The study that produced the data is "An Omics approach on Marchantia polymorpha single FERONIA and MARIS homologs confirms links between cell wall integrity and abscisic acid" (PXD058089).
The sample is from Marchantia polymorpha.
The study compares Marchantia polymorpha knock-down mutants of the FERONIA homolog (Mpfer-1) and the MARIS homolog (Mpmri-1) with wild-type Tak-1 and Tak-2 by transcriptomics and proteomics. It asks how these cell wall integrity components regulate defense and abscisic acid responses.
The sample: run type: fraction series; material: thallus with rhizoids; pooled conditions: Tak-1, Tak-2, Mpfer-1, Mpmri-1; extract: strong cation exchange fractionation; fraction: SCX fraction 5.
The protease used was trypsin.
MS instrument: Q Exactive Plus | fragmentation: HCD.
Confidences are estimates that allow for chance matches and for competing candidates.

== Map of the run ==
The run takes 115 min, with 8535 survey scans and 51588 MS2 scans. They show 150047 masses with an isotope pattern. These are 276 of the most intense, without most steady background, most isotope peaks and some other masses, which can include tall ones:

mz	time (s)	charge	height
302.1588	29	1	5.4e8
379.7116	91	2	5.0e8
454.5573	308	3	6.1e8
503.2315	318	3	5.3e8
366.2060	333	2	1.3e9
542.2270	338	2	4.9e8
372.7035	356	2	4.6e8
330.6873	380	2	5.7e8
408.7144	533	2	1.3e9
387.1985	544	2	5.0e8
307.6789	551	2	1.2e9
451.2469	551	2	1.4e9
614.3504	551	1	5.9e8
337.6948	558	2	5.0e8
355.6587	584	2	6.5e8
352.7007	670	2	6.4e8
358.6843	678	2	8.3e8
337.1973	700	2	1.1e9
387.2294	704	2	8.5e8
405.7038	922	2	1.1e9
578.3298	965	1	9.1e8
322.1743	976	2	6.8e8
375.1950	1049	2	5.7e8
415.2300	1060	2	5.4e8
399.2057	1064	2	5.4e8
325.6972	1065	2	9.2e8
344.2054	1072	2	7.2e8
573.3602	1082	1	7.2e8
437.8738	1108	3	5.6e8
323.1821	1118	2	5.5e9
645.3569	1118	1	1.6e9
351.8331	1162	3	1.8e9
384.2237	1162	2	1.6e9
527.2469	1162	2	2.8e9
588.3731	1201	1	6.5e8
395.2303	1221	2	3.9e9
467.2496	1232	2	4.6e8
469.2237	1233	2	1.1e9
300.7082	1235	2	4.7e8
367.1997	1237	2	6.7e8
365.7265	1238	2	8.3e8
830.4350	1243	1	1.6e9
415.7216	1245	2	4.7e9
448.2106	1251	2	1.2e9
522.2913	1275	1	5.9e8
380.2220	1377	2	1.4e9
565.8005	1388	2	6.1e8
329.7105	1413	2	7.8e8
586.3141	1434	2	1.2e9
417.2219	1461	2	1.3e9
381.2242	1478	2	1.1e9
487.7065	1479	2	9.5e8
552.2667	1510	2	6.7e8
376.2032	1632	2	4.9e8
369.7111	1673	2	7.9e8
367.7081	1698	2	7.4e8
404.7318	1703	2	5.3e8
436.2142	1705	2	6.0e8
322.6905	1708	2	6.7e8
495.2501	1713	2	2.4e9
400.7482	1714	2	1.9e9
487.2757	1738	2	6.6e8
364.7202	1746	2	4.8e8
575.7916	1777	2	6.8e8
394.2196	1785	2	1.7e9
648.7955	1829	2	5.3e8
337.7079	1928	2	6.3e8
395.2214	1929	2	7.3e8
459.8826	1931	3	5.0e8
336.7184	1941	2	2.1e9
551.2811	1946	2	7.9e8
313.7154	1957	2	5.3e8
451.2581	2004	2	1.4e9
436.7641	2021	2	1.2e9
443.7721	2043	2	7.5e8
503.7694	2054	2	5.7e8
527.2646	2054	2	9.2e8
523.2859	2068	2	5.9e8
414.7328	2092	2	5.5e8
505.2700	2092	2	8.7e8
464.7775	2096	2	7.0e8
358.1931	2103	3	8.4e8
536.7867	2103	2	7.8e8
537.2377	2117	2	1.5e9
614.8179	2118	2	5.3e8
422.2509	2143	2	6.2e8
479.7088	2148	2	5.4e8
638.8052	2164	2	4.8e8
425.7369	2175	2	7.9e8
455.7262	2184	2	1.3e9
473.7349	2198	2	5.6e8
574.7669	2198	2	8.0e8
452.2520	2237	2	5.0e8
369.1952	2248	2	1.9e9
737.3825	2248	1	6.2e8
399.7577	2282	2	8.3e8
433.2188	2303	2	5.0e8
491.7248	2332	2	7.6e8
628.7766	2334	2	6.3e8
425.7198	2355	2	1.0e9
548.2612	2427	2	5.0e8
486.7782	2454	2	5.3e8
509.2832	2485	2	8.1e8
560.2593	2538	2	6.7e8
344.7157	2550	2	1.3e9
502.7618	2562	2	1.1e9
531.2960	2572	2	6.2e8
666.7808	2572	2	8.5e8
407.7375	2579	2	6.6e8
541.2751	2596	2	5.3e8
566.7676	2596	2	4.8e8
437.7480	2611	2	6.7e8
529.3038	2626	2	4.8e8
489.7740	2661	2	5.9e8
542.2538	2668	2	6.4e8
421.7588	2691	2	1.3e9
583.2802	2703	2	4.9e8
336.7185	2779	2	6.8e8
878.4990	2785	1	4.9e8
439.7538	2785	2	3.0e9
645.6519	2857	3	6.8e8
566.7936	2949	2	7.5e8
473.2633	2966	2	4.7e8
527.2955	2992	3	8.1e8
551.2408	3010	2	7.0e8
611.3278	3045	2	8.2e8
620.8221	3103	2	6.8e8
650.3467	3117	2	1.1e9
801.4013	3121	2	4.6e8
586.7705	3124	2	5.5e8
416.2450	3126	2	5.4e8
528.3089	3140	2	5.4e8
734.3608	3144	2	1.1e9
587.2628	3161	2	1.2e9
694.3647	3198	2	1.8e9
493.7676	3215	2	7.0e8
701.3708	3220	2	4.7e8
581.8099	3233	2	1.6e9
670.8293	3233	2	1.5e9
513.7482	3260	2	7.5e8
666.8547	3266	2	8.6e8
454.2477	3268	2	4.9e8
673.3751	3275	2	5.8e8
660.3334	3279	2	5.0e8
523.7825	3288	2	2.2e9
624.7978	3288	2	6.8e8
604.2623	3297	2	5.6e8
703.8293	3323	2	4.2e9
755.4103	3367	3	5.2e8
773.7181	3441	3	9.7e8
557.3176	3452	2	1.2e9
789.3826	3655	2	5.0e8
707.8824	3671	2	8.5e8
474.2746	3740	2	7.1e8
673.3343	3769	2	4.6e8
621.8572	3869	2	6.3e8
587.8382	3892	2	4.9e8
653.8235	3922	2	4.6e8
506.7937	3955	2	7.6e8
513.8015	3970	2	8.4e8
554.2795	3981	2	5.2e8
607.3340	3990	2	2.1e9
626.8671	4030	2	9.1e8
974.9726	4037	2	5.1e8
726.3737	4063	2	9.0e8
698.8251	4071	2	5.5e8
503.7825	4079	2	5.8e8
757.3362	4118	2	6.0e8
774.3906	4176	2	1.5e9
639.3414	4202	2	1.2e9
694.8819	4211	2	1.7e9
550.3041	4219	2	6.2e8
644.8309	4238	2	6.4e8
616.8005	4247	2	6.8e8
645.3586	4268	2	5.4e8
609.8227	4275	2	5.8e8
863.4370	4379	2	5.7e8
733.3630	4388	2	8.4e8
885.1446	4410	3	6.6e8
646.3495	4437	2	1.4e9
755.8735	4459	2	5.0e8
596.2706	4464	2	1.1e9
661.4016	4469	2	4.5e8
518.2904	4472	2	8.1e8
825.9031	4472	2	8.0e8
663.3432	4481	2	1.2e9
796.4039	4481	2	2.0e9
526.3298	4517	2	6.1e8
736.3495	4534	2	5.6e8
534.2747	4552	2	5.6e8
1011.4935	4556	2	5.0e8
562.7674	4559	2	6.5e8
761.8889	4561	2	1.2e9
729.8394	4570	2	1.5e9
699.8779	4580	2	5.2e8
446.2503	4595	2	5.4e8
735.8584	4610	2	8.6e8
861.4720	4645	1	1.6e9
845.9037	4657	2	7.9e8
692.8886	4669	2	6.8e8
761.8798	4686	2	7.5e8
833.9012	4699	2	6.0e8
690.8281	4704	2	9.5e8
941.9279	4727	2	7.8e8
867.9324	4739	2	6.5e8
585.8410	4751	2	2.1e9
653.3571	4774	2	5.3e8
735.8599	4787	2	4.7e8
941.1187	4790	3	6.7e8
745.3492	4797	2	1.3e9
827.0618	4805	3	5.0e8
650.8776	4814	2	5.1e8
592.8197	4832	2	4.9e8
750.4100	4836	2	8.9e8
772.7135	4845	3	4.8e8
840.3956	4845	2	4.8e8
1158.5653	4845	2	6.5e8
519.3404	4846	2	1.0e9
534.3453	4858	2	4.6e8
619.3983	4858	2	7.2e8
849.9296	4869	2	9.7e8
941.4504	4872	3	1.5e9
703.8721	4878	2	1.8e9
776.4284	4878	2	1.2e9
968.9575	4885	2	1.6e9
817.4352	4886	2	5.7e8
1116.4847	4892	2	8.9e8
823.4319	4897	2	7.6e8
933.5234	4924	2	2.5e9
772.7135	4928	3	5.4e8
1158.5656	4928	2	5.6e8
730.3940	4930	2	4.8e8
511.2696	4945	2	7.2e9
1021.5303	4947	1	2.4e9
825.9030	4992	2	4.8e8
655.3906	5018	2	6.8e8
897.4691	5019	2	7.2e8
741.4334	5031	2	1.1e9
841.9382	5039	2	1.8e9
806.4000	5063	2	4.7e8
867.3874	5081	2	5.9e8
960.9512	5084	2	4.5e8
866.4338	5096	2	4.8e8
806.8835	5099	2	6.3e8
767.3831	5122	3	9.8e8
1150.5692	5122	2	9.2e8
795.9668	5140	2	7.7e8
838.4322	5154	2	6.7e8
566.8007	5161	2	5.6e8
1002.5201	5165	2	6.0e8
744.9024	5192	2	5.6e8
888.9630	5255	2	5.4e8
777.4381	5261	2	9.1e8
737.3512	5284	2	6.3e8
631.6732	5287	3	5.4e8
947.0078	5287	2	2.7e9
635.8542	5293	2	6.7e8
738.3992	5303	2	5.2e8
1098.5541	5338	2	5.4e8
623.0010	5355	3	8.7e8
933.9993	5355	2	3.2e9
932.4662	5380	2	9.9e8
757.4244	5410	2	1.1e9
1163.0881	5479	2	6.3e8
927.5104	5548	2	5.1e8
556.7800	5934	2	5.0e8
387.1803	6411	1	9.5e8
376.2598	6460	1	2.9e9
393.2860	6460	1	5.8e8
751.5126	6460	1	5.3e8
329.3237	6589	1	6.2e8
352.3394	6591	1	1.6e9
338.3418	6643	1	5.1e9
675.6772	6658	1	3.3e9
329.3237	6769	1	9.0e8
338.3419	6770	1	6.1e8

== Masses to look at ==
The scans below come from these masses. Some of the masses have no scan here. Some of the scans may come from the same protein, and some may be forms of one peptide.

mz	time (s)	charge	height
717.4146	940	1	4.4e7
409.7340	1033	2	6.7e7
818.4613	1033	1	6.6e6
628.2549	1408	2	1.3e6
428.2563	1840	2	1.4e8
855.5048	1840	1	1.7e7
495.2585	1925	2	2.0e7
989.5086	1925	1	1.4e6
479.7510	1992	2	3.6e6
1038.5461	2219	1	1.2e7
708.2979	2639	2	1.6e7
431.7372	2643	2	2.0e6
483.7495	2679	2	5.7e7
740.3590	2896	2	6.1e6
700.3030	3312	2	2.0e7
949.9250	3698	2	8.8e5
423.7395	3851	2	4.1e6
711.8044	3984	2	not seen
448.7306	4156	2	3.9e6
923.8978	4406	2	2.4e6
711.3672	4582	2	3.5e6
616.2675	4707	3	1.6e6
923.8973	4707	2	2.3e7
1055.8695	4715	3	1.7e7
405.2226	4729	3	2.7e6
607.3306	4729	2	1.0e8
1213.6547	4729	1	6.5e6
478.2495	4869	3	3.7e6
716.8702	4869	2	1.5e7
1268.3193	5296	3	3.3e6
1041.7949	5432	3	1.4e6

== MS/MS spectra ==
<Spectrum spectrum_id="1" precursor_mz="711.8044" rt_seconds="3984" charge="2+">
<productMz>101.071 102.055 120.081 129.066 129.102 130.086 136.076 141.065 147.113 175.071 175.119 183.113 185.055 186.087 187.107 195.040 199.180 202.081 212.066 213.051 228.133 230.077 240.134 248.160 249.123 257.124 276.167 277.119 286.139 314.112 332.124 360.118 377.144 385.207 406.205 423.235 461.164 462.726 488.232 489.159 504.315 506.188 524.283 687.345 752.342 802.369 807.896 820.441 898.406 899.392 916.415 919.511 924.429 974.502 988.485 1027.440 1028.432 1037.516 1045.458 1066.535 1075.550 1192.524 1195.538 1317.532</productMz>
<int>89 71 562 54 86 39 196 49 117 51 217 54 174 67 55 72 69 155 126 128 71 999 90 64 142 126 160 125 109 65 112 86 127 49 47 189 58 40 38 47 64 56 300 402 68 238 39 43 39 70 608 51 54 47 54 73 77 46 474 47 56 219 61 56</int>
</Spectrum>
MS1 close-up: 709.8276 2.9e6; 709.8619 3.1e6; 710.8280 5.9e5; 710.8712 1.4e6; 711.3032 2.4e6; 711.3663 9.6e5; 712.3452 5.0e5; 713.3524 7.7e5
Matched peaks:
y1 +R 175.119
y2 +T 276.167
y3 +F 423.235
y4 +T 524.283
y5 +Y 687.345
y6 +D 802.369
y7 +N 916.415
y8 +E 1045.458
y9 +F 1192.524
b2 +DN 230.077
b3 +F 377.144
b4 +E 506.188
y3-NH3 406.205
y7-H2O 898.406
y7-NH3 899.392
y8-H2O 1027.440
y8-NH3 1028.432
b2-H2O 212.066
b2-NH3 213.051
b3-NH3 360.118
b4-NH3 489.159
a2 202.081
int TF 249.123
int FE 277.119
imm. E 102.055
imm. F 120.081
imm. Y 136.076
Candidates, best first:
#1 DNFENDYTFTR via the M+1 peak (0.99)
Protein: Nuclear pore complex protein Nup214 phenylalanine-glycine (FG) domain-containing protein (AXG93_3242s1530, A0A176WH17)

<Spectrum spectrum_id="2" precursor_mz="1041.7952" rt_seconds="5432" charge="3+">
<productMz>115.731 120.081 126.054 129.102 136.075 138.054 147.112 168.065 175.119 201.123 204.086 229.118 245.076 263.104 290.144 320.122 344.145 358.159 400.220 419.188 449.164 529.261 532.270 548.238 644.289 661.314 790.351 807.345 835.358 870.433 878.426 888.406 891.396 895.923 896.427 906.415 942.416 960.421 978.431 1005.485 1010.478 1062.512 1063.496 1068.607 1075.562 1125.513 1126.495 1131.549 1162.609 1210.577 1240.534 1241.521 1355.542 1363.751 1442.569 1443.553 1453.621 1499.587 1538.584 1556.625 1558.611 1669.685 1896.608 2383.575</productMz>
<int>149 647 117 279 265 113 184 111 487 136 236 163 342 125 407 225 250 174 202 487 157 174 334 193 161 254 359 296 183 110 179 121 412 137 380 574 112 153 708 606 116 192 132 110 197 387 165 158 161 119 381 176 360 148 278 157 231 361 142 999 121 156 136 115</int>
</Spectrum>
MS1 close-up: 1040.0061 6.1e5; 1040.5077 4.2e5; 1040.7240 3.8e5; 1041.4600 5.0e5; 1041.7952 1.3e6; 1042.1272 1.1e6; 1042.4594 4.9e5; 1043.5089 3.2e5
Matched peaks:
y1 +R 175.119
y2 +D 290.144
y3 +E 419.188
y4 +L 532.270
y5 +E 661.314
y6 +E 790.351
y7 +T 891.396
y8 +S 978.431
y9 +F 1125.513
y10 +D 1240.534
y11 +D 1355.542
y12 +S 1442.569
y13 +G 1499.587
y14 +G 1556.625
y15 +L 1669.685
y15++ 835.358
b4 400.220
b5 +E 529.261
b6 +D 644.289
b7 +Y 807.345
b8 +V 906.415
b9 +V 1005.485
b10 +G 1062.512
b13 +FDE 1453.621
y8-H2O 960.421
b8-H2O 888.406
a8 878.426
int VE-CO 201.123
int VE 229.118
int ED 245.076
int GFD 320.122
int VED 344.145
int DEL 358.159
int GFDE 449.164
imm. F 120.081
imm. Y 136.075
Candidates, best first:
#1 N[Deamidated]GKVEDYVVGFDELGGSDDFSTEELEDR via the M+1 peak (0.90)
Protein: Thioredoxin domain-containing protein (AXG93_4874s1090, A0A176WHW9)

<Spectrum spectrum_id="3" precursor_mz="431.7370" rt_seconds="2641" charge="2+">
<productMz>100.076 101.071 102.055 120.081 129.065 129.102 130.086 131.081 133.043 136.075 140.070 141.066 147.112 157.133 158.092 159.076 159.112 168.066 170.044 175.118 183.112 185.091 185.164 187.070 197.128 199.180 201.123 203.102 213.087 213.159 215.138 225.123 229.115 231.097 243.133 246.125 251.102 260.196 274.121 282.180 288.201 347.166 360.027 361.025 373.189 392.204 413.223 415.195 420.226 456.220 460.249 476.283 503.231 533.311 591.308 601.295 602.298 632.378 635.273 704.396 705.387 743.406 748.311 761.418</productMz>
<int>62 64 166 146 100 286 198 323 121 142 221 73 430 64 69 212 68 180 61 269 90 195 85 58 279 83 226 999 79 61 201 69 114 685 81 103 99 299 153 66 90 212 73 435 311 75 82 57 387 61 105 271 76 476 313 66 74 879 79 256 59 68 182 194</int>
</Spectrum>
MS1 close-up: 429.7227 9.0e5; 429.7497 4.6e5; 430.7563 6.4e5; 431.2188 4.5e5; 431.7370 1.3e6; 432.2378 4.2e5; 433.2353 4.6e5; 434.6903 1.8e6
Matched peaks:
y1 +K 147.112
y2 +I 260.196
y3 +C[Carbamidomethyl] 420.226
y4 +L 533.311
y5 +V 632.378
y6 +E 761.418
b2 +TE 231.097
y1-H2O 129.102
y1-NH3 130.086
y6-H2O 743.406
b2-H2O 213.087
a2 203.102
int VLC[Carbamidomethyl] 373.189
imm. E 102.055
imm. C(cam) 133.043
Candidates, best first:
#1 TEVLC[Carbamidomethyl]IK (0.99)
Protein: Peptide-methionine (R)-S-oxide reductase (Mp_7g06140, A0AAF6BWN7)

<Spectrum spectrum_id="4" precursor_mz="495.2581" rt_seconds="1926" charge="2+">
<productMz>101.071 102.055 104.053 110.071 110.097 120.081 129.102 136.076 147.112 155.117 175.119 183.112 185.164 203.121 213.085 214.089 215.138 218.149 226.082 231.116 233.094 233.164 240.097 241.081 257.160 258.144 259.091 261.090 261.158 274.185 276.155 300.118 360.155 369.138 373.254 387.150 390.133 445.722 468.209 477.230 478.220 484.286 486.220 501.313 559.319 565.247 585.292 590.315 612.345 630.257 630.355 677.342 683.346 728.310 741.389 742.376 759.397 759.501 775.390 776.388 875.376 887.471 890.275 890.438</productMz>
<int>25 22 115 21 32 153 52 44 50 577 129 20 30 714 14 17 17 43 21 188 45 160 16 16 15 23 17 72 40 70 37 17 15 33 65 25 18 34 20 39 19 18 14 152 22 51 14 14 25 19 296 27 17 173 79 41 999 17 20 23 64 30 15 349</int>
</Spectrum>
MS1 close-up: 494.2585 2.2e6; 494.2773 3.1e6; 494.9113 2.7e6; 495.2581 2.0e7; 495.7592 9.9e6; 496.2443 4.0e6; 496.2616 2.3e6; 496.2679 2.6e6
Matched peaks:
y1 +R 175.119
y2 +V 274.185
y3 +V 373.254
y4 +Q 501.313
y5 +E 630.355
y6 +E 759.397
y7 +M 890.438
y7++ 445.722
b2 +VM 231.116
b3 +E 360.155
y2-NH3 257.160
y4-NH3 484.286
y5-H2O 612.345
y6-H2O 741.389
y6-NH3 742.376
a2 203.121
int ME-CO 233.094
int EE-H2O 241.081
int EE 259.091
int ME 261.090
int EEQ-H2O 369.138
int EEQ 387.150
int MEE 390.133
int EEQV 486.220
imm. Q 101.071
imm. E 102.055
imm. M 104.053
Candidates, best first:
#1 VMEEQVVR (0.99)
Protein: Thioredoxin domain-containing protein (AXG93_4874s1090, A0A176WHW9)

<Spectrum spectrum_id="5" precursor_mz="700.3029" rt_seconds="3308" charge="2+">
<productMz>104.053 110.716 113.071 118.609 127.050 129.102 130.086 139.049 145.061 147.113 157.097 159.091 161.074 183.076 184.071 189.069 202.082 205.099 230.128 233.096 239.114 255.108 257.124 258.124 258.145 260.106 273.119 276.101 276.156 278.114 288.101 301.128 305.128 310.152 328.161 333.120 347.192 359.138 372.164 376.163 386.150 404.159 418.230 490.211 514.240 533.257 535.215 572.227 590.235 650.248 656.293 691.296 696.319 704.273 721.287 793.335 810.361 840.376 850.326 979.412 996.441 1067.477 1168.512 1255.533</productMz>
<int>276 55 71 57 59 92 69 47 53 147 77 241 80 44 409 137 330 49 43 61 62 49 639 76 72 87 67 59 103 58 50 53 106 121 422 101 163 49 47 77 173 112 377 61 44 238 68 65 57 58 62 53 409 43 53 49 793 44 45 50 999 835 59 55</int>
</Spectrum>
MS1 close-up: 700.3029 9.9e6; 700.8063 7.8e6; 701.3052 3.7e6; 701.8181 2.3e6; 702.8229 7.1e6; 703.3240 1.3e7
Matched peaks:
y1 +K 147.113
y2 +E 276.156
y3 +A 347.192
y4 +A 418.230
y5 +D 533.257
y6 +Y 696.319
y7 +N 810.361
y8 +W 996.441
y9 +A 1067.477
y11 +GM 1255.533
b2 +GS 145.061
b3 +G 202.082
b4 +M 333.120
b5 +A 404.159
b6 +W 590.235
b7 +N 704.273
y1-H2O 129.102
y1-NH3 130.086
y2-H2O 258.145
y7-NH3 793.335
y8-NH3 979.412
y8-NH3++ 490.211
b2-H2O 127.050
b3-H2O 184.071
b5-H2O 386.150
b6-H2O 572.227
b8-NH3 850.326
a4 305.128
a5 376.163
prec-H2O++ 691.296
int GM-CO 161.074
int GM 189.069
int AW-CO 230.128
int AW 258.124
int GMA 260.106
int SGM 276.101
int NY 278.114
int WN 301.128
int AWN 372.164
imm. M 104.053
imm. W 159.091
Candidates, best first:
#1 GSGMAWNYDAAEK (0.99)
Protein: Glucan endo-1,3-beta-D-glucosidase (AXG93_1772s1050, A0A176WIF0)

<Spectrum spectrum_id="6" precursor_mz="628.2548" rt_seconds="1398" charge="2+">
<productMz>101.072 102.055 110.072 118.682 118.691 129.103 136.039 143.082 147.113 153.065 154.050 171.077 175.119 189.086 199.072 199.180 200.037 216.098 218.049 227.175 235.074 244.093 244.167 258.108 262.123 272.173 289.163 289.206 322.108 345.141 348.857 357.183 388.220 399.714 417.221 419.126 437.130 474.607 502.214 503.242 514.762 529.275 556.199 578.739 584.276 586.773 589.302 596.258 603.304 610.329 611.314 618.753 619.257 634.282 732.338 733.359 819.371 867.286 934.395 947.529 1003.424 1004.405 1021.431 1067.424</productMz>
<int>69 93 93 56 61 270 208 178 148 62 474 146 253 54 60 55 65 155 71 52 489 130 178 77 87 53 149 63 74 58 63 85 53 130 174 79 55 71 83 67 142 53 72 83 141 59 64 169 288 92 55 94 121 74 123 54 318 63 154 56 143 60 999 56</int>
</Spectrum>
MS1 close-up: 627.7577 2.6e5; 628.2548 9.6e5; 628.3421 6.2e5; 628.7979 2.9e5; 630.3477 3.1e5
Matched peaks:
y1 +R 175.119
y2 +N 289.163
y3 +Q 417.221
y4 +W 603.304
y5 +E 732.338
y6 +S 819.371
y7 +D 934.395
y8 +S 1021.431
b2 +SM[Oxidation] 235.074
b3 +S 322.108
b4 +D 437.130
y8-H2O 1003.424
y8-NH3 1004.405
y8-H2O++ 502.214
b2-CH4SO 171.077
b3-CH4SO 258.108
b4-H2O 419.126
prec-CH4SO++ 596.258
prec-H2O++ 619.257
imm. Q 101.072
imm. E 102.055
Candidates, best first:
#1 SM[Oxidation]SDSEWQNR (0.99)
Protein: Peptide-methionine (R)-S-oxide reductase (Mp_7g06140, A0AAF6BWN7)

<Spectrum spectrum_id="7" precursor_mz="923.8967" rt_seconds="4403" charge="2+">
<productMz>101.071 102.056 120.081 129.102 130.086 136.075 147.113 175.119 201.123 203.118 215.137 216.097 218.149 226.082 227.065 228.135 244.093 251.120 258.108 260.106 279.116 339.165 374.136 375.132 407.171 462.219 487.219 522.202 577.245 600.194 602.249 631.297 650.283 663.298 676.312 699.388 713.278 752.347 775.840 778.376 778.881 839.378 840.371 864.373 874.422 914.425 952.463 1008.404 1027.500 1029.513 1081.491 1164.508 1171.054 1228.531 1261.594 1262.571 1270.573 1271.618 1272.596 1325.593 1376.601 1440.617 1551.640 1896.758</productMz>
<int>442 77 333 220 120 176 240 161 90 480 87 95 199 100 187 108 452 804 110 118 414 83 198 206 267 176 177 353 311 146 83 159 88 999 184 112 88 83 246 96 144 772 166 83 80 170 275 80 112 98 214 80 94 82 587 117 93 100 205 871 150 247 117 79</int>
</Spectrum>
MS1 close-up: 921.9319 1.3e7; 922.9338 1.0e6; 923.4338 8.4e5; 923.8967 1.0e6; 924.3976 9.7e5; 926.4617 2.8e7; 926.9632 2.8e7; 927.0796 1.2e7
Matched peaks:
y1 +K 147.113
y2 +A 218.149
y4 +DE 462.219
y5 +D 577.245
y6 +V 676.312
y7 +Y 839.378
y8 +I 952.463
y9 +E 1081.491
y10 +M[Oxidation] 1228.531
y11 +P 1325.593
y11++ 663.298
y12 +D 1440.617
b2 +FM 279.116
b3 +Q 407.171
b4 +D 522.202
b8 1008.404
y1-H2O 129.102
y1-NH3 130.086
y2-NH3 201.123
y11-CH4SO 1261.594
y11-CH4SO++ 631.297
y13-NH3 1551.640
y13-H2O++ 775.840
a2 251.120
int QD-CO 216.097
int QD 244.093
int MQ 260.106
int PM[Oxidation]E 374.136
int MQD 375.132
int PM[Oxidation]EI 487.219
int PM[Oxidation]EIY 650.283
imm. Q 101.071
imm. E 102.056
imm. F 120.081
imm. Y 136.075
Candidates, best first:
#1 FMQDPM[Oxidation]EIYVDDEAK (0.99)
Protein: RNA helicase (AXG93_1913s1220, A0A176WIH9)

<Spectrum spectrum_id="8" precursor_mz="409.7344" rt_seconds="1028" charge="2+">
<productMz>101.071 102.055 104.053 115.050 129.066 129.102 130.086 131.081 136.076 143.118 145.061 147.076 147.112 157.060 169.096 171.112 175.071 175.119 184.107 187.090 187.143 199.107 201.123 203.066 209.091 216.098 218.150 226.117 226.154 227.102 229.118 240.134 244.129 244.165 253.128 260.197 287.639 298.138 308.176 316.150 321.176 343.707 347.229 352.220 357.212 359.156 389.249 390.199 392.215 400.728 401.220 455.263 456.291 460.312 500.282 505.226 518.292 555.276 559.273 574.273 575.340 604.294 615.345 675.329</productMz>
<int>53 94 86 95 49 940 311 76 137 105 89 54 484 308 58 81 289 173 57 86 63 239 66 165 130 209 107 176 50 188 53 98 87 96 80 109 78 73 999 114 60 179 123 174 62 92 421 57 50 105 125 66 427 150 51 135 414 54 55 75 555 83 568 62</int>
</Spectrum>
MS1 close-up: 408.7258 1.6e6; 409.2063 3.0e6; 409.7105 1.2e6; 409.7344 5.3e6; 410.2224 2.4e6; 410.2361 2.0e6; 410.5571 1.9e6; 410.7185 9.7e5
Matched peaks:
y1 +K 147.112
y2 +L 260.197
y3 +S 347.229
y4 +L 460.312
y5 +D 575.340
y6++ +K 352.220
b2 +DK 244.129
b3 +D 359.156
b5 +LS 559.273
y1-H2O 129.102
y1-NH3 130.086
y6-NH3++ 343.707
b2-H2O 226.117
b2-NH3 227.102
prec-H2O++ 400.728
prec-NH3++ 401.220
int DLS-H2O 298.138
int DLS 316.150
int KDL 357.212
Candidates, best first:
#1 DKDLSLK (0.99)
Protein: RNA helicase (AXG93_1913s1220, A0A176WIH9)

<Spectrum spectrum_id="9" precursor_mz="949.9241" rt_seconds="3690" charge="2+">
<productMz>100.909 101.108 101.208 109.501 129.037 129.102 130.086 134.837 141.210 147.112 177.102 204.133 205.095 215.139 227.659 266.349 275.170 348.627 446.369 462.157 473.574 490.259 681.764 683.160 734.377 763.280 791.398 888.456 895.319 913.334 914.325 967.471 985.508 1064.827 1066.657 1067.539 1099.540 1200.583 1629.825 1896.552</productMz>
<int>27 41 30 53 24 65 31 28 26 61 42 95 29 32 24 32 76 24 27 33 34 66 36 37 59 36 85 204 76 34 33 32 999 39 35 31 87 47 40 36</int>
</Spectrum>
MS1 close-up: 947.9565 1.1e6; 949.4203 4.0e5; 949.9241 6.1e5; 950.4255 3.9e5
Matched peaks:
y1 +K 147.112
y2 +G 204.133
y3 +A 275.170
y5 +SQ 490.259
y7 +PF 734.377
y8 +G 791.398
y9 +P 888.456
y10 +P 985.508
y11 +N 1099.540
y12 +T 1200.583
b2 +GF 205.095
b9 913.334
y1-H2O 129.102
y1-NH3 130.086
b9-H2O 895.319
a2 177.102
imm. K 101.108
Candidates, best first:
#1 GFDSGSM[Oxidation]TNPPGPFSQAGK via the M+1 peak (0.99)
Protein: Nuclear pore complex protein Nup214 phenylalanine-glycine (FG) domain-containing protein (AXG93_3242s1530, A0A176WH17)

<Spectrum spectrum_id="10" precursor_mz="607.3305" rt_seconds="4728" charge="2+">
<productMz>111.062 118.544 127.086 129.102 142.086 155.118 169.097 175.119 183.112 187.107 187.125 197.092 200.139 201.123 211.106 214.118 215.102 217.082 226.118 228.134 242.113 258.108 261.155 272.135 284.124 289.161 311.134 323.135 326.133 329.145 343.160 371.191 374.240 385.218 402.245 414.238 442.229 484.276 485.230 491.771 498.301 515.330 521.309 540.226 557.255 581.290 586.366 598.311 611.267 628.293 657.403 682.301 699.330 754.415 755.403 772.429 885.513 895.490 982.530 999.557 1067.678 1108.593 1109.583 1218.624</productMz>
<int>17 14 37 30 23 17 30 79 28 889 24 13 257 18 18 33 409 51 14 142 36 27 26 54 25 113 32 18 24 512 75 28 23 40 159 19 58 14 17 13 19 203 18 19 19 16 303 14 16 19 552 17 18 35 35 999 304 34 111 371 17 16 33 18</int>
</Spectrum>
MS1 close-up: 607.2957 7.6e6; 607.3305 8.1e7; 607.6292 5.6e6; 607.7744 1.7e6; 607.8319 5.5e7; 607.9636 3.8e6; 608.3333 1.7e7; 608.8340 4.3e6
Matched peaks:
y1 +R 175.119
y2 +N 289.161
y3 +L 402.245
y4 +L 515.330
y5 +A 586.366
y6 +A 657.403
y7 +D 772.429
y8 +L 885.513
y9 +N 999.557
b2 +DV 215.102
b3 +N 329.145
b4 +L 442.229
b5 +D 557.255
b6 +A 628.293
b7 +A 699.330
y2-NH3 272.135
y3-NH3 385.218
y4-NH3 498.301
y7-H2O 754.415
y7-NH3 755.403
y9-NH3 982.530
y9-NH3++ 491.771
b2-H2O 197.092
b3-H2O 311.134
b5-NH3 540.226
b6-NH3 611.267
b7-NH3 682.301
a2 187.107
int NL-CO 200.139
int VN 214.118
int NL 228.134
int DAA 258.108
int NLD 343.160
int LDAA 371.191
Candidates, best first:
#1 DVNLDAALLNR (0.99)
Protein: Glucan endo-1,3-beta-D-glucosidase (AXG93_1772s1050, A0A176WIF0)

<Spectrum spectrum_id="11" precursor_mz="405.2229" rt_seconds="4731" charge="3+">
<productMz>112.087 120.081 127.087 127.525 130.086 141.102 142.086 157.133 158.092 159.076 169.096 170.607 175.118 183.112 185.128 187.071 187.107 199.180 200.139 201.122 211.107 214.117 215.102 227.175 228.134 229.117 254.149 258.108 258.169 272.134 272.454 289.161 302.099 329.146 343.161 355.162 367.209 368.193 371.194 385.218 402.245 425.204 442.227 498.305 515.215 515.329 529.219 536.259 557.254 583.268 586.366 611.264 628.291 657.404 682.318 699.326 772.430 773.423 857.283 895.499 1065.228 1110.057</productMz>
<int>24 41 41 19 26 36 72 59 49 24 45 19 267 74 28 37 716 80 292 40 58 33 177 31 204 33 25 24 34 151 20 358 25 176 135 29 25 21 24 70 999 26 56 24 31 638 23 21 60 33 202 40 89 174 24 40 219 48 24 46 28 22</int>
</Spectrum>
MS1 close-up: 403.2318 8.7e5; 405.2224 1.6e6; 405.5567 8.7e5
Same neutral mass as scan 10, at another charge and at about the same time. Recurring here: scan 10's b7, y1, y2, y3, y4, y5, y6 and y7.
Matched peaks:
y1 +R 175.118
y2 +N 289.161
y3 +L 402.245
y4 +L 515.329
y4++ 258.169
y5 +A 586.366
y6 +A 657.404
y7 +D 772.430
b2 +DV 215.102
b3 +N 329.146
b4 +L 442.227
b5 +D 557.254
b6 +A 628.291
b7 +A 699.326
y1-NH3 158.092
y2-NH3 272.134
y3-NH3 385.218
y4-NH3 498.305
b4-NH3 425.204
b6-NH3 611.264
a2 187.107
int AL-CO 157.133
int DA-CO 159.076
int AL 185.128
int DA 187.071
int LL-CO 199.180
int NL-CO 200.139
int LD-CO 201.122
int VN 214.117
int LL 227.175
int NL 228.134
int LD 229.117
int DAA 258.108
int NLD 343.161
int LDAA 371.194
imm. R-NH3 112.087
Candidates, best first:
#1 DVNLDAALLNR (0.99)
Protein: Glucan endo-1,3-beta-D-glucosidase (AXG93_1772s1050, A0A176WIF0)

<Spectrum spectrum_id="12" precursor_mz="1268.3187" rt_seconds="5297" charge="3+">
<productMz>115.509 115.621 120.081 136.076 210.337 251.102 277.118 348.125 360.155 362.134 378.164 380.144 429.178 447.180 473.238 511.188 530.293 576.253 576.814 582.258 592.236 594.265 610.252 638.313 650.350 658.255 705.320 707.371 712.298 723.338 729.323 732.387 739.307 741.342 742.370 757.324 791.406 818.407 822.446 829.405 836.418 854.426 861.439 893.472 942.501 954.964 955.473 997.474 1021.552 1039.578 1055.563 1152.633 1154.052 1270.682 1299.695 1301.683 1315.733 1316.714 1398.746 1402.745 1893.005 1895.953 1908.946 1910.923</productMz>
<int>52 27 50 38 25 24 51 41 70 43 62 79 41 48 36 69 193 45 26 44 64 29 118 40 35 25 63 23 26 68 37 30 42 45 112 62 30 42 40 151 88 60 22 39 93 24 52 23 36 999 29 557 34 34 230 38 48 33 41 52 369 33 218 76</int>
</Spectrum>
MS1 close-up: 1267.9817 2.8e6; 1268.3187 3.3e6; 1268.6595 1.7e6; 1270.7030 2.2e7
Matched peaks: none
Candidates, best first: none found

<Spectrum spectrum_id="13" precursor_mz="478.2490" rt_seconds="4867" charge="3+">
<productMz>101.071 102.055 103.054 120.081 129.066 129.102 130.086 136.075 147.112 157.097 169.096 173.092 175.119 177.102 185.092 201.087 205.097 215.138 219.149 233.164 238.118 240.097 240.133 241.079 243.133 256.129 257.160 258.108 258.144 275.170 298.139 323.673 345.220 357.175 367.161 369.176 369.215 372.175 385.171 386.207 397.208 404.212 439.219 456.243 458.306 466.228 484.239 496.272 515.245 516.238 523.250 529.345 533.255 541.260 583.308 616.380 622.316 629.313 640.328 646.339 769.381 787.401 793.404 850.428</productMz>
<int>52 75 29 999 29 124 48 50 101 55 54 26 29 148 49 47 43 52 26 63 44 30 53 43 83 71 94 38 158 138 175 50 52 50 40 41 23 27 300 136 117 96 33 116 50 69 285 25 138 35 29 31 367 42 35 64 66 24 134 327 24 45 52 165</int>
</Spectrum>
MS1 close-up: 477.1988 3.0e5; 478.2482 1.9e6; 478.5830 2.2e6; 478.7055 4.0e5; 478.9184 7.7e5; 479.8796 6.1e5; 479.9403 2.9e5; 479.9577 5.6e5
Matched peaks:
y1 +K 147.112
y2 +Q 275.170
y3 +E 404.212
y4 +E 533.255
y5 +L 646.339
y5++ 323.673
y6 +F 793.404
y6++ 397.208
y7 +G 850.428
b2 +SP 185.092
b3 +A 256.129
b4 +E 385.171
b5 +V 484.239
b6 +V 583.308
b7 +G 640.328
b8 +F 787.401
y1-H2O 129.102
y1-NH3 130.086
y2-H2O 257.160
y2-NH3 258.144
y3-H2O 386.207
y4-H2O 515.245
y5-NH3 629.313
b3-H2O 238.118
b4-H2O 367.161
b5-H2O 466.228
b7-H2O 622.316
b8-H2O 769.381
a2 157.097
a4 357.175
a5 456.243
int PA 169.096
int AE-CO 173.092
int GF-CO 177.102
int AE 201.087
int GF 205.097
int LE-CO 215.138
int EQ-H2O 240.097
int LE 243.133
int EQ 258.108
int PAE 298.139
int LEE 372.175
int PAEVV 496.272
imm. Q 101.071
imm. E 102.055
imm. F 120.081
Candidates, best first:
#1 SPAEVVGFLEEQK (0.99)
Protein: Glucan endo-1,3-beta-D-glucosidase (AXG93_1772s1050, A0A176WIF0)

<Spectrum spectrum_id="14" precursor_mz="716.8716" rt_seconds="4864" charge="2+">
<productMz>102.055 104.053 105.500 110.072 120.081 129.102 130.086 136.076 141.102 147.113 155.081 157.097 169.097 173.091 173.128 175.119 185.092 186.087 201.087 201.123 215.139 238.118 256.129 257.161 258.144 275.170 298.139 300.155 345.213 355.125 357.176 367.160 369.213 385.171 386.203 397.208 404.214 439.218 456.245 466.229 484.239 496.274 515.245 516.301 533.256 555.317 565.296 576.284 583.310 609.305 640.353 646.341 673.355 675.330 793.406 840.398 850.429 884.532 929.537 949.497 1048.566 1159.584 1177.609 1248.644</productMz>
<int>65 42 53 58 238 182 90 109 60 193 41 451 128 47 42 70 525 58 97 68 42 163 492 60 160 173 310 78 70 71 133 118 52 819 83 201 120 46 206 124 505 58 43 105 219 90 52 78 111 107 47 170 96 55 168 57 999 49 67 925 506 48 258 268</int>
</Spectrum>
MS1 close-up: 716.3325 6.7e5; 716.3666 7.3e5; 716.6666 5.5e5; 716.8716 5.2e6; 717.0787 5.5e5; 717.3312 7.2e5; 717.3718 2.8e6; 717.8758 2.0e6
The same neutral mass as scan 13, in a different charge state and at about the same time. Shared peaks include scan 13's y1, y2, y3, y4, y5, y6, y6++ and y7.
Matched peaks:
y1 +K 147.113
y2 +Q 275.170
y3 +E 404.214
y4 +E 533.256
y5 +L 646.341
y6 +F 793.406
y6++ 397.208
y7 +G 850.429
y8 +V 949.497
y9 +V 1048.566
y10 +E 1177.609
y11 +A 1248.644
y12++ +P 673.355
b2 +SP 185.092
b3 +A 256.129
b4 +E 385.171
b5 +V 484.239
b6 +V 583.310
y1-H2O 129.102
y1-NH3 130.086
y2-H2O 257.161
y2-NH3 258.144
y3-H2O 386.203
y4-H2O 515.245
b3-H2O 238.118
b4-H2O 367.160
b5-H2O 466.229
b6-H2O 565.296
a2 157.097
a4 357.176
a5 456.245
a6 555.317
int PA-CO 141.102
int PA 169.097
int AE-CO 173.091
int AE 201.087
int PAE 298.139
int AEV 300.155
int PAEVV 496.274
imm. E 102.055
imm. F 120.081
Candidates, best first:
#1 SPAEVVGFLEEQK (0.99)
Protein: Glucan endo-1,3-beta-D-glucosidase (AXG93_1772s1050, A0A176WIF0)

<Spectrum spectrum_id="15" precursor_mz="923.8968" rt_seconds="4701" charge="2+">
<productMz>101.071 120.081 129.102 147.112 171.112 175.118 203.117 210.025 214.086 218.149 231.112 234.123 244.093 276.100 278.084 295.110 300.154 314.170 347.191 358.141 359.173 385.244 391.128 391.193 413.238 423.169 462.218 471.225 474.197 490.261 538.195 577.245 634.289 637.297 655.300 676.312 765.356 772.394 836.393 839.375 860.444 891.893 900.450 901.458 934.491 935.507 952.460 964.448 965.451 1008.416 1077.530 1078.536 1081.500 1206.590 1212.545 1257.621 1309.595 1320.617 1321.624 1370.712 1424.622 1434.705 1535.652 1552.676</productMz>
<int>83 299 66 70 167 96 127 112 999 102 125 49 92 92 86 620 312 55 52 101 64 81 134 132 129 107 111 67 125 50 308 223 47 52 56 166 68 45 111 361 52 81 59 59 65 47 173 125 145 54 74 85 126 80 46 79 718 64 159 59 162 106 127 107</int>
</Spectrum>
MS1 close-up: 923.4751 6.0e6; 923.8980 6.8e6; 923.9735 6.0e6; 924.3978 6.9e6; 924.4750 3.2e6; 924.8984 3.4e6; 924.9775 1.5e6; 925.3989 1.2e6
The same precursor as scan 7, but 5 min later. A modification may sit on another residue here, which would move the fragments between the two sites. Shared peaks include scan 7's y1, y2, y4, y5, y6, y7, y8 and y9.
Matched peaks:
y1 +K 147.112
y2 +A 218.149
y3 +E 347.191
y4 +D 462.218
y5 +D 577.245
y6 +V 676.312
y7 +Y 839.375
y8 +I 952.460
y9 +E 1081.500
y10 +M 1212.545
y11 +P 1309.595
y11++ 655.300
y12 +D 1424.622
y13 +Q 1552.676
b2 +FM[Oxidation] 295.110
b3 +Q 423.169
b4 +D 538.195
b8 1008.416
y1-H2O 129.102
y13-NH3 1535.652
b2-CH4SO 231.112
b3-CH4SO 359.173
b4-CH4SO 474.197
prec-CH4SO++ 891.893
int QD 244.093
int M[Oxidation]Q 276.100
int PME 358.141
int M[Oxidation]QD 391.128
int PMEI 471.225
int PMEIY 634.289
imm. Q 101.071
imm. F 120.081
Candidates, best first:
#1 FM[Oxidation]QDPMEIYVDDEAK (0.99)
Protein: RNA helicase (AXG93_1913s1220, A0A176WIH9)
Further peaks fit a co-eluting peptide: VAEILDQLQAQM[Oxidation]VSER (2+, m/z 923.47): b2 171.112, y1 175.118, b3 300.154, y3 391.193, b4 413.238, y4 490.261, y5 637.297, y6 765.356, y7 836.393, y8 964.448, y9 1077.530, y11 1320.617

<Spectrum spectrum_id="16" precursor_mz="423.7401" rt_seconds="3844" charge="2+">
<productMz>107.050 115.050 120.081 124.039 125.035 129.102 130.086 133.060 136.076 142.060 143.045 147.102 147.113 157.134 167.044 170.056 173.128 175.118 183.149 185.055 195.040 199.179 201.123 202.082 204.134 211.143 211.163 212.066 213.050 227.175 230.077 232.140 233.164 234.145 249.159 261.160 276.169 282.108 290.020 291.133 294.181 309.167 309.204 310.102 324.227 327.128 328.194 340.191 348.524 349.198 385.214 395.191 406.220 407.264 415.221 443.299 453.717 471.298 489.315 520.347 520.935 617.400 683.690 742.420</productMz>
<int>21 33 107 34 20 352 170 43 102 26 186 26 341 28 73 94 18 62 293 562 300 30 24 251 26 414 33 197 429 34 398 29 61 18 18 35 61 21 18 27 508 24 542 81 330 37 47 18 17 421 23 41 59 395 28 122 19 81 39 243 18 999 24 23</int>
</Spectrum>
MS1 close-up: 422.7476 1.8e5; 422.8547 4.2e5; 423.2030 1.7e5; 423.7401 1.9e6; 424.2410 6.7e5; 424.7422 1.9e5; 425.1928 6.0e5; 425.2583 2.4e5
Matched peaks:
y1 +K 147.113
y2 +F 294.181
y3 +L 407.264
y4 +L 520.347
y5 +P 617.400
y5++ 309.204
b2 +DN 230.077
b3 +P 327.128
y1-H2O 129.102
y1-NH3 130.086
y2-H2O 276.169
b2-H2O 212.066
b2-NH3 213.050
b3-NH3 310.102
a2 202.082
prec-NH3++ 415.221
int PL-CO 183.149
int LL-CO 199.179
int PL 211.143
int LL 227.175
int LF-CO 233.164
int LF 261.160
int PLL 324.227
int PLLF 471.298
imm. F 120.081
Candidates, best first:
#1 DNPLLFK (0.99)
Protein: Peroxidase (AXG93_4027s1230, A0A176W710)

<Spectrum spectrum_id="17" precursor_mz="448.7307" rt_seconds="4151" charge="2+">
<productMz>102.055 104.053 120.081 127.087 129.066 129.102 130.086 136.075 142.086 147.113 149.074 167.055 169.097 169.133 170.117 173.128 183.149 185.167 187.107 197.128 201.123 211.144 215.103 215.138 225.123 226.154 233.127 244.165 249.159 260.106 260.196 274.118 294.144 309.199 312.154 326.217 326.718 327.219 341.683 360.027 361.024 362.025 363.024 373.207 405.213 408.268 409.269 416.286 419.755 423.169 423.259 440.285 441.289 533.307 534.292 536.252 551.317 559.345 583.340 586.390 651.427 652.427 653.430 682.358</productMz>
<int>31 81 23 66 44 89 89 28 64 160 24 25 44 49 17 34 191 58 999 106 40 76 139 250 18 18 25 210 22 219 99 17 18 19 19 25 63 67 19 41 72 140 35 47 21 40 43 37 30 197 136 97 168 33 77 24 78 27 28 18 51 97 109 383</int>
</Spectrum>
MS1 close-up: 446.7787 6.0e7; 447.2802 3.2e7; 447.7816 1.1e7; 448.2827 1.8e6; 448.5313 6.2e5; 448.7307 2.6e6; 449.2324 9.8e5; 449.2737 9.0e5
Matched peaks:
y1 +K 147.113
y2 +L 260.196
y3 +Y 423.259
y4 +Q 551.317
y5 +M 682.358
y5++ 341.683
b2 +DV 215.103
y1-H2O 129.102
y1-NH3 130.086
y4-H2O 533.307
y4-NH3 534.292
a2 187.107
int MQ 260.106
int QYL 405.213
int MQY 423.169
int MQYL 536.252
imm. M 104.053
imm. Y 136.075
Candidates, best first:
#1 DVMQYLK (0.90)
Protein: Sec23/Sec24 trunk domain-containing protein (AXG93_4601s1180, A0A176VYY2)

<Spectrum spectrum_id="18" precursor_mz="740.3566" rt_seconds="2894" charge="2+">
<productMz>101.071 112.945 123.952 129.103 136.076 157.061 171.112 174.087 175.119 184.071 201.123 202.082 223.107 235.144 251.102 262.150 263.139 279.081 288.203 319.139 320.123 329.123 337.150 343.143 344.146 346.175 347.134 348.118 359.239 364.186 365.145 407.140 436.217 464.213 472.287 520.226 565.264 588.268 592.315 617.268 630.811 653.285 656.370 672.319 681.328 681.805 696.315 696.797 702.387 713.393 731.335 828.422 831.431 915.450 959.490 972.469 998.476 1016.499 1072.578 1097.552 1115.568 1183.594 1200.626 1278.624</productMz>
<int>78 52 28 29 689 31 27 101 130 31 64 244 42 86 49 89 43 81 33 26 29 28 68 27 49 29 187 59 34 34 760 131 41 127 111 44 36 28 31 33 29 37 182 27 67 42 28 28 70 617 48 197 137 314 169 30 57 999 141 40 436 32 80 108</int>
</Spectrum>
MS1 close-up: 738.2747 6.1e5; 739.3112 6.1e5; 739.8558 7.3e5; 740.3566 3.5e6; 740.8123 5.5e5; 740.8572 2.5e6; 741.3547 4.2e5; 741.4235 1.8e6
Matched peaks:
y1 +R 175.119
y2 +S 262.150
y4 +PI 472.287
y6 +PS 656.370
y7 +G 713.393
y8 +D 828.422
y9 +S 915.450
y10 +T 1016.499
y11 +V 1115.568
y12 +Y 1278.624
b2 +NS 202.082
b3 +Y 365.145
b4 +V 464.213
b5 +T 565.264
y11-H2O 1097.552
y12-H2O++ 630.811
b2-H2O 184.071
b3-H2O 347.134
b3-NH3 348.118
a2 174.087
a3 337.150
a4 436.217
int VT 201.123
int SY-CO 223.107
int YV-CO 235.144
int SY 251.102
int YV 263.139
int YVT-H2O 346.175
int YVT 364.186
imm. Y 136.076
Candidates, best first:
#1 NSYVTSDGPSPISR (0.99)
Protein: Nuclear pore complex protein Nup214 phenylalanine-glycine (FG) domain-containing protein (AXG93_3242s1530, A0A176WH17)

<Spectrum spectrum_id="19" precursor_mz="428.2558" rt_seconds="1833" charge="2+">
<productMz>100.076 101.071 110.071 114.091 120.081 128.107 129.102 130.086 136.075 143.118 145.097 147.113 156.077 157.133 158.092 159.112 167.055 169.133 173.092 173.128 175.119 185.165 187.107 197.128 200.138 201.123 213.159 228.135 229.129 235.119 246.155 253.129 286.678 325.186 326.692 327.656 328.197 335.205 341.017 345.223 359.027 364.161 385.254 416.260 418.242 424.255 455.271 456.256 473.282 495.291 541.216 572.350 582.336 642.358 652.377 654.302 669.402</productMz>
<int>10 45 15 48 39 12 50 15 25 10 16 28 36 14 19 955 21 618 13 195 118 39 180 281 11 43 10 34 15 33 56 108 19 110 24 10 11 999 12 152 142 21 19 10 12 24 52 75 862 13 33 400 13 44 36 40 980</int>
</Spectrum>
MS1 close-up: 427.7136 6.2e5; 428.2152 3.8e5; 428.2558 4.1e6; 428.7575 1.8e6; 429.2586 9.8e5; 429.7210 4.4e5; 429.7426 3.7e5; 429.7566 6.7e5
Matched peaks:
y1 +R 175.119
y2 +A 246.155
y3 +V 345.223
y4 +Q 473.282
y5 +V 572.350
y5++ 286.678
y6 +P 669.402
y6++ 335.205
b2 +SV 187.107
y1-NH3 158.092
y2-NH3 229.129
y3-NH3 328.197
y4-H2O 455.271
y4-NH3 456.256
y6-NH3 652.377
y6-NH3++ 326.692
a2 159.112
int VP-CO 169.133
int VP 197.128
int VQ-CO 200.138
int VQ 228.135
int PVQ 325.186
int VPVQ 424.255
int PVQVA 495.291
imm. Q 101.071
Candidates, best first:
#1 SVPVQVAR (0.99)
Protein: Rhodanese domain-containing protein (Mp_4g18210, A0AAF6BB66)

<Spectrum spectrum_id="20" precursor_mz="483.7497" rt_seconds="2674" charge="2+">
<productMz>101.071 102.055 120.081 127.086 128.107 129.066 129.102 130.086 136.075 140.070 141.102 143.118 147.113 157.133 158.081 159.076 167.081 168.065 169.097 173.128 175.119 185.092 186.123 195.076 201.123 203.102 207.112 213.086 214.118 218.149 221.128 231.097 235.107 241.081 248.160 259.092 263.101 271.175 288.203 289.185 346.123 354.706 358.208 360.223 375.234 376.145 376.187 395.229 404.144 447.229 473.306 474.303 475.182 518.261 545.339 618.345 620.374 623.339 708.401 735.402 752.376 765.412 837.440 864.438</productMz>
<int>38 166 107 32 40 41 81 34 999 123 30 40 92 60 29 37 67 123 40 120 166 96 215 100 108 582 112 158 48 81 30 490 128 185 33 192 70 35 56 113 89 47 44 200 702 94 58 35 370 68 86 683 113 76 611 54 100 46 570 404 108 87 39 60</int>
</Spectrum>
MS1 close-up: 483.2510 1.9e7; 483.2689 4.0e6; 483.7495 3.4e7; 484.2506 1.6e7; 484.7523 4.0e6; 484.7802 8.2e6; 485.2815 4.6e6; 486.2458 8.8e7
Matched peaks:
y1 +R 175.119
y2 +I 288.203
y3 +S 375.234
y4 +V 474.303
y5 +A 545.339
y6 +Y 708.401
y6++ 354.706
y7 +E 837.440
b2 +EE 259.092
y2-NH3 271.175
y3-NH3 358.208
b2-H2O 241.081
b3-H2O 404.144
b4-H2O 475.182
a1 102.055
a2 231.097
int SI-CO 173.128
int SI 201.123
int YA-CO 207.112
int YA 235.107
imm. Y 136.075
Candidates, best first:
#1 EEYAVSIR (0.99)
Protein: Rhodanese domain-containing protein (Mp_4g18210, A0AAF6BB66)

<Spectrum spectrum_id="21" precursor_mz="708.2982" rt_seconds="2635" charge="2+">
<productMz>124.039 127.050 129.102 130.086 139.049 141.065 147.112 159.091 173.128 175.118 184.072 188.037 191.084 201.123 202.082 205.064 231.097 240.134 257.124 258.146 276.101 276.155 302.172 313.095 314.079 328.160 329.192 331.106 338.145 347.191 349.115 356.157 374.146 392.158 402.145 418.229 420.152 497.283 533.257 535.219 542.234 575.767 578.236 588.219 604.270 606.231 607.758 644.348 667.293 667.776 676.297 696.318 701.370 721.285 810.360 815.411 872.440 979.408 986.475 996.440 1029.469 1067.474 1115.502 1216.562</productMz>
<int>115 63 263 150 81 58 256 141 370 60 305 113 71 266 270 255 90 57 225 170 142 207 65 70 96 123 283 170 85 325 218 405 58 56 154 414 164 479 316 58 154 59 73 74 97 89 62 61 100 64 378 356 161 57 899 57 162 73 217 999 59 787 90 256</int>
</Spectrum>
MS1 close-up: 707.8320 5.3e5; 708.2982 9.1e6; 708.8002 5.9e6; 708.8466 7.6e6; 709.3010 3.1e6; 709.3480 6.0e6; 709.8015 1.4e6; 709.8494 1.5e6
Against scan 5, this peptide measures about 15.99 Da heavier. Shared peaks include that scan's y2, y3, y4, y5, y6, y7, y8 and y9. Moved by the same mass: that scan's b4 to 349.115, b5 to 420.152, b6 to 606.231.
Matched peaks:
y1 +K 147.112
y2 +E 276.155
y3 +A 347.191
y4 +A 418.229
y5 +D 533.257
y6 +Y 696.318
y7 +N 810.360
y8 +W 996.440
y9 +A 1067.474
y10++ +M[Oxidation] 607.758
b3 +GSG 202.082
b4 +M[Oxidation] 349.115
b5 +A 420.152
b6 +W 606.231
y1-H2O 129.102
y1-NH3 130.086
y2-H2O 258.146
y8-NH3 979.408
b2-H2O 127.050
b3-H2O 184.072
b4-H2O 331.106
b5-CH4SO 356.157
b5-H2O 402.145
b6-CH4SO 542.234
b6-H2O 588.219
a5 392.158
a6 578.236
prec-CH4SO++ 676.297
int GM[Oxidation] 205.064
int GM[Oxidation]A 276.101
imm. W 159.091
Candidates, best first:
#1 GSGM[Oxidation]AWNYDAAEK (0.99)
Protein: Glucan endo-1,3-beta-D-glucosidase (AXG93_1772s1050, A0A176WIF0)
Further peaks fit a co-eluting peptide: TVTENGNGFPAPGR (2+, m/z 708.85): y1 175.118, b2 201.123, b3 302.172, y3 329.192, y5 497.283, y6 644.348, y7 701.370, y8 815.411, y9 872.440, y10 986.475, y12 1216.562

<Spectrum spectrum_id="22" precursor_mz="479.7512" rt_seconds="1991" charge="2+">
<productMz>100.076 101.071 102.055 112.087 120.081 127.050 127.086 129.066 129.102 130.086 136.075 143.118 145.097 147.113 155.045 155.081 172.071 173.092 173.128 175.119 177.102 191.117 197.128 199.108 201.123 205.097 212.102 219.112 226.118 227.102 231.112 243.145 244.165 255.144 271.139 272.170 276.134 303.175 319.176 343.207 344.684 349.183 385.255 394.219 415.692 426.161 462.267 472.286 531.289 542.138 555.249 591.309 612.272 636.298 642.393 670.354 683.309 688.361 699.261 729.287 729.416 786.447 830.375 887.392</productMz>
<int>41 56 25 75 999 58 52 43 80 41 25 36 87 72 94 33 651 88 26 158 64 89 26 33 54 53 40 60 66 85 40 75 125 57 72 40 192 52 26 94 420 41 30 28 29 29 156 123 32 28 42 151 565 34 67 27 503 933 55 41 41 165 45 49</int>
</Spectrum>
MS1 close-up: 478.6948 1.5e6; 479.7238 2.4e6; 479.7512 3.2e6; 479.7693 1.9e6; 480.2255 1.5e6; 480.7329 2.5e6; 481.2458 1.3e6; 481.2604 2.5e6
Matched peaks:
y1 +R 175.119
y3 +SS 349.183
y4 +L 462.267
y5 +E 591.309
y6 +P 688.361
y6++ 344.684
y7++ +V 394.219
b2 +GN 172.071
b3 +V 271.139
y6-H2O 670.354
b2-NH3 155.045
a3 243.145
imm. E 102.055
imm. R-NH3 112.087
Candidates, best first:
#1 GNVPELSSR (0.99)
Protein: Nuclear pore complex protein Nup214 phenylalanine-glycine (FG) domain-containing protein (AXG93_3242s1530, A0A176WH17)

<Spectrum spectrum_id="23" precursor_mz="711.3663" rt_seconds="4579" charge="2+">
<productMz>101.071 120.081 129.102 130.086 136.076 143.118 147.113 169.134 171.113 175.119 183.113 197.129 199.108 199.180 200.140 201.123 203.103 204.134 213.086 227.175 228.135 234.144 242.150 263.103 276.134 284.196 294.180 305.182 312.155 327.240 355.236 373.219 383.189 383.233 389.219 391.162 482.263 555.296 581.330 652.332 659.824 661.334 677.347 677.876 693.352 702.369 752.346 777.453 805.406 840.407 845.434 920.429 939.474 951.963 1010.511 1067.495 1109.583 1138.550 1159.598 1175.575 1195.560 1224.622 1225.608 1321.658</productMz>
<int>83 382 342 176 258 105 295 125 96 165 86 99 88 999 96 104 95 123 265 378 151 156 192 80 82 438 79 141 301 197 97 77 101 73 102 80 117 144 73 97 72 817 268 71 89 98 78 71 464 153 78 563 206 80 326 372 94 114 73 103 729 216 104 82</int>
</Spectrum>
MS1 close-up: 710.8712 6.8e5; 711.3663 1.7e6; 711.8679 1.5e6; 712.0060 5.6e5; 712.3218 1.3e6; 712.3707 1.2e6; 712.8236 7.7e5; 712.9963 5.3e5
Matched peaks:
y1 +K 147.113
y2 +G 204.134
y3 +T 305.182
y7 677.347
y9 +GA 805.406
y10 +D 920.429
y11 +F 1067.495
y12 +A 1138.550
y13 +G 1195.560
b2 +LL 227.175
b3 +G 284.196
b4 +A 355.236
y1-H2O 129.102
y1-NH3 130.086
a2 199.180
a4 327.240
prec-H2O++ 702.369
int LG-CO 143.118
int LG 171.113
int LGA 242.150
int FD 263.103
int GAF 276.134
int LGAF 389.219
int GAFD 391.162
imm. F 120.081
Candidates, best first:
#1 LLGAFDGAGSDLTGK (0.99)
Protein: Nuclear pore complex protein Nup214 phenylalanine-glycine (FG) domain-containing protein (AXG93_3242s1530, A0A176WH17)

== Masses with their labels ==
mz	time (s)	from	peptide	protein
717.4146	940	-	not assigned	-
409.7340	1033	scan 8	DKDLSLK	RNA helicase (A0A176WIH9)
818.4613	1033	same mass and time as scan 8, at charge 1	DKDLSLK	RNA helicase (A0A176WIH9)
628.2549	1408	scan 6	SM[Oxidation]SDSEWQNR	Peptide-methionine (R)-S-oxide reductase (A0AAF6BWN7)
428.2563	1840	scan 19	SVPVQVAR	Rhodanese domain-containing protein (A0AAF6BB66)
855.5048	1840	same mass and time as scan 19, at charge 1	SVPVQVAR	Rhodanese domain-containing protein (A0AAF6BB66)
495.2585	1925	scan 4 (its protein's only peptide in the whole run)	VMEEQVVR	Thioredoxin domain-containing protein (A0A176WHW9) (rests on one peptide)
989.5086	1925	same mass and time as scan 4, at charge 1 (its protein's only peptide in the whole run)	VMEEQVVR	Thioredoxin domain-containing protein (A0A176WHW9) (rests on one peptide)
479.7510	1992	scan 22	GNVPELSSR	Nuclear pore complex protein Nup214 phenylalanine-glycine (FG) domain-containing protein (A0A176WH17)
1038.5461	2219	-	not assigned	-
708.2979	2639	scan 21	GSGM[Oxidation]AWNYDAAEK	Glucan endo-1,3-beta-D-glucosidase (A0A176WIF0)
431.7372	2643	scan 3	TEVLC[Carbamidomethyl]IK	Peptide-methionine (R)-S-oxide reductase (A0AAF6BWN7)
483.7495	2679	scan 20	EEYAVSIR	Rhodanese domain-containing protein (A0AAF6BB66)
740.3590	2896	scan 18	NSYVTSDGPSPISR	Nuclear pore complex protein Nup214 phenylalanine-glycine (FG) domain-containing protein (A0A176WH17)
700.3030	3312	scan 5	GSGMAWNYDAAEK	Glucan endo-1,3-beta-D-glucosidase (A0A176WIF0)
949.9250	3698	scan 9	GFDSGSM[Oxidation]TNPPGPFSQAGK via the M+1 peak	Nuclear pore complex protein Nup214 phenylalanine-glycine (FG) domain-containing protein (A0A176WH17)
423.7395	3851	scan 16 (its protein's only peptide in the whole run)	DNPLLFK	Peroxidase (A0A176W710) (rests on one peptide)
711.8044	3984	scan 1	DNFENDYTFTR via the M+1 peak	Nuclear pore complex protein Nup214 phenylalanine-glycine (FG) domain-containing protein (A0A176WH17)
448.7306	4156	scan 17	DVMQYLK	Sec23/Sec24 trunk domain-containing protein (A0A176VYY2)
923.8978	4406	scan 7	FMQDPM[Oxidation]EIYVDDEAK	RNA helicase (A0A176WIH9)
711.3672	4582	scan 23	LLGAFDGAGSDLTGK	Nuclear pore complex protein Nup214 phenylalanine-glycine (FG) domain-containing protein (A0A176WH17)
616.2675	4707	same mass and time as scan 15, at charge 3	FM[Oxidation]QDPMEIYVDDEAK	RNA helicase (A0A176WIH9)
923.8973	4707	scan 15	FM[Oxidation]QDPMEIYVDDEAK	RNA helicase (A0A176WIH9)
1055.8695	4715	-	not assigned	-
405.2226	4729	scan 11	DVNLDAALLNR	Glucan endo-1,3-beta-D-glucosidase (A0A176WIF0)
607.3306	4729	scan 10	DVNLDAALLNR	Glucan endo-1,3-beta-D-glucosidase (A0A176WIF0)
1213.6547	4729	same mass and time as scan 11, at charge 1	DVNLDAALLNR	Glucan endo-1,3-beta-D-glucosidase (A0A176WIF0)
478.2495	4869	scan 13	SPAEVVGFLEEQK	Glucan endo-1,3-beta-D-glucosidase (A0A176WIF0)
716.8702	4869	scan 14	SPAEVVGFLEEQK	Glucan endo-1,3-beta-D-glucosidase (A0A176WIF0)
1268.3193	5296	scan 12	not assigned	-
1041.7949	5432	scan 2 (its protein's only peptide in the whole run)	N[Deamidated]GKVEDYVVGFDELGGSDDFSTEELEDR via the M+1 peak	Thioredoxin domain-containing protein (A0A176WHW9) (rests on one peptide)

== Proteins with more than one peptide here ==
- Scans 1, 9, 18, 22 and 23: 5 peptides of Nuclear pore complex protein Nup214 phenylalanine-glycine (FG) domain-containing protein (AXG93_3242s1530, A0A176WH17). These scans cover residues 709-727, 799-809, 997-1010, 1089-1097 and 1267-1281 of its 2114 residues.
- Scans 2 and 4: 2 peptides of Thioredoxin domain-containing protein (AXG93_4874s1090, A0A176WHW9). These scans cover residues 10-17 and 147-174 of its 217 residues.
- Scans 3 and 6: 2 peptides of Peptide-methionine (R)-S-oxide reductase (Mp_7g06140, A0AAF6BWN7). These scans cover residues 29-38 and 116-122 of its 156 residues.
- Scans 5, 10, 11, 13, 14 and 21: 3 peptides of Glucan endo-1,3-beta-D-glucosidase (AXG93_1772s1050, A0A176WIF0). These scans cover residues 58-70, 105-117 and 233-243 of its 386 residues.
- Scans 7, 8 and 15: 2 peptides of RNA helicase (AXG93_1913s1220, A0A176WIH9). These scans cover residues 185-191 and 245-259 of its 429 residues.
- Scans 19 and 20: 2 peptides of Rhodanese domain-containing protein (Mp_4g18210, A0AAF6BB66). These scans cover residues 84-99 of its 205 residues.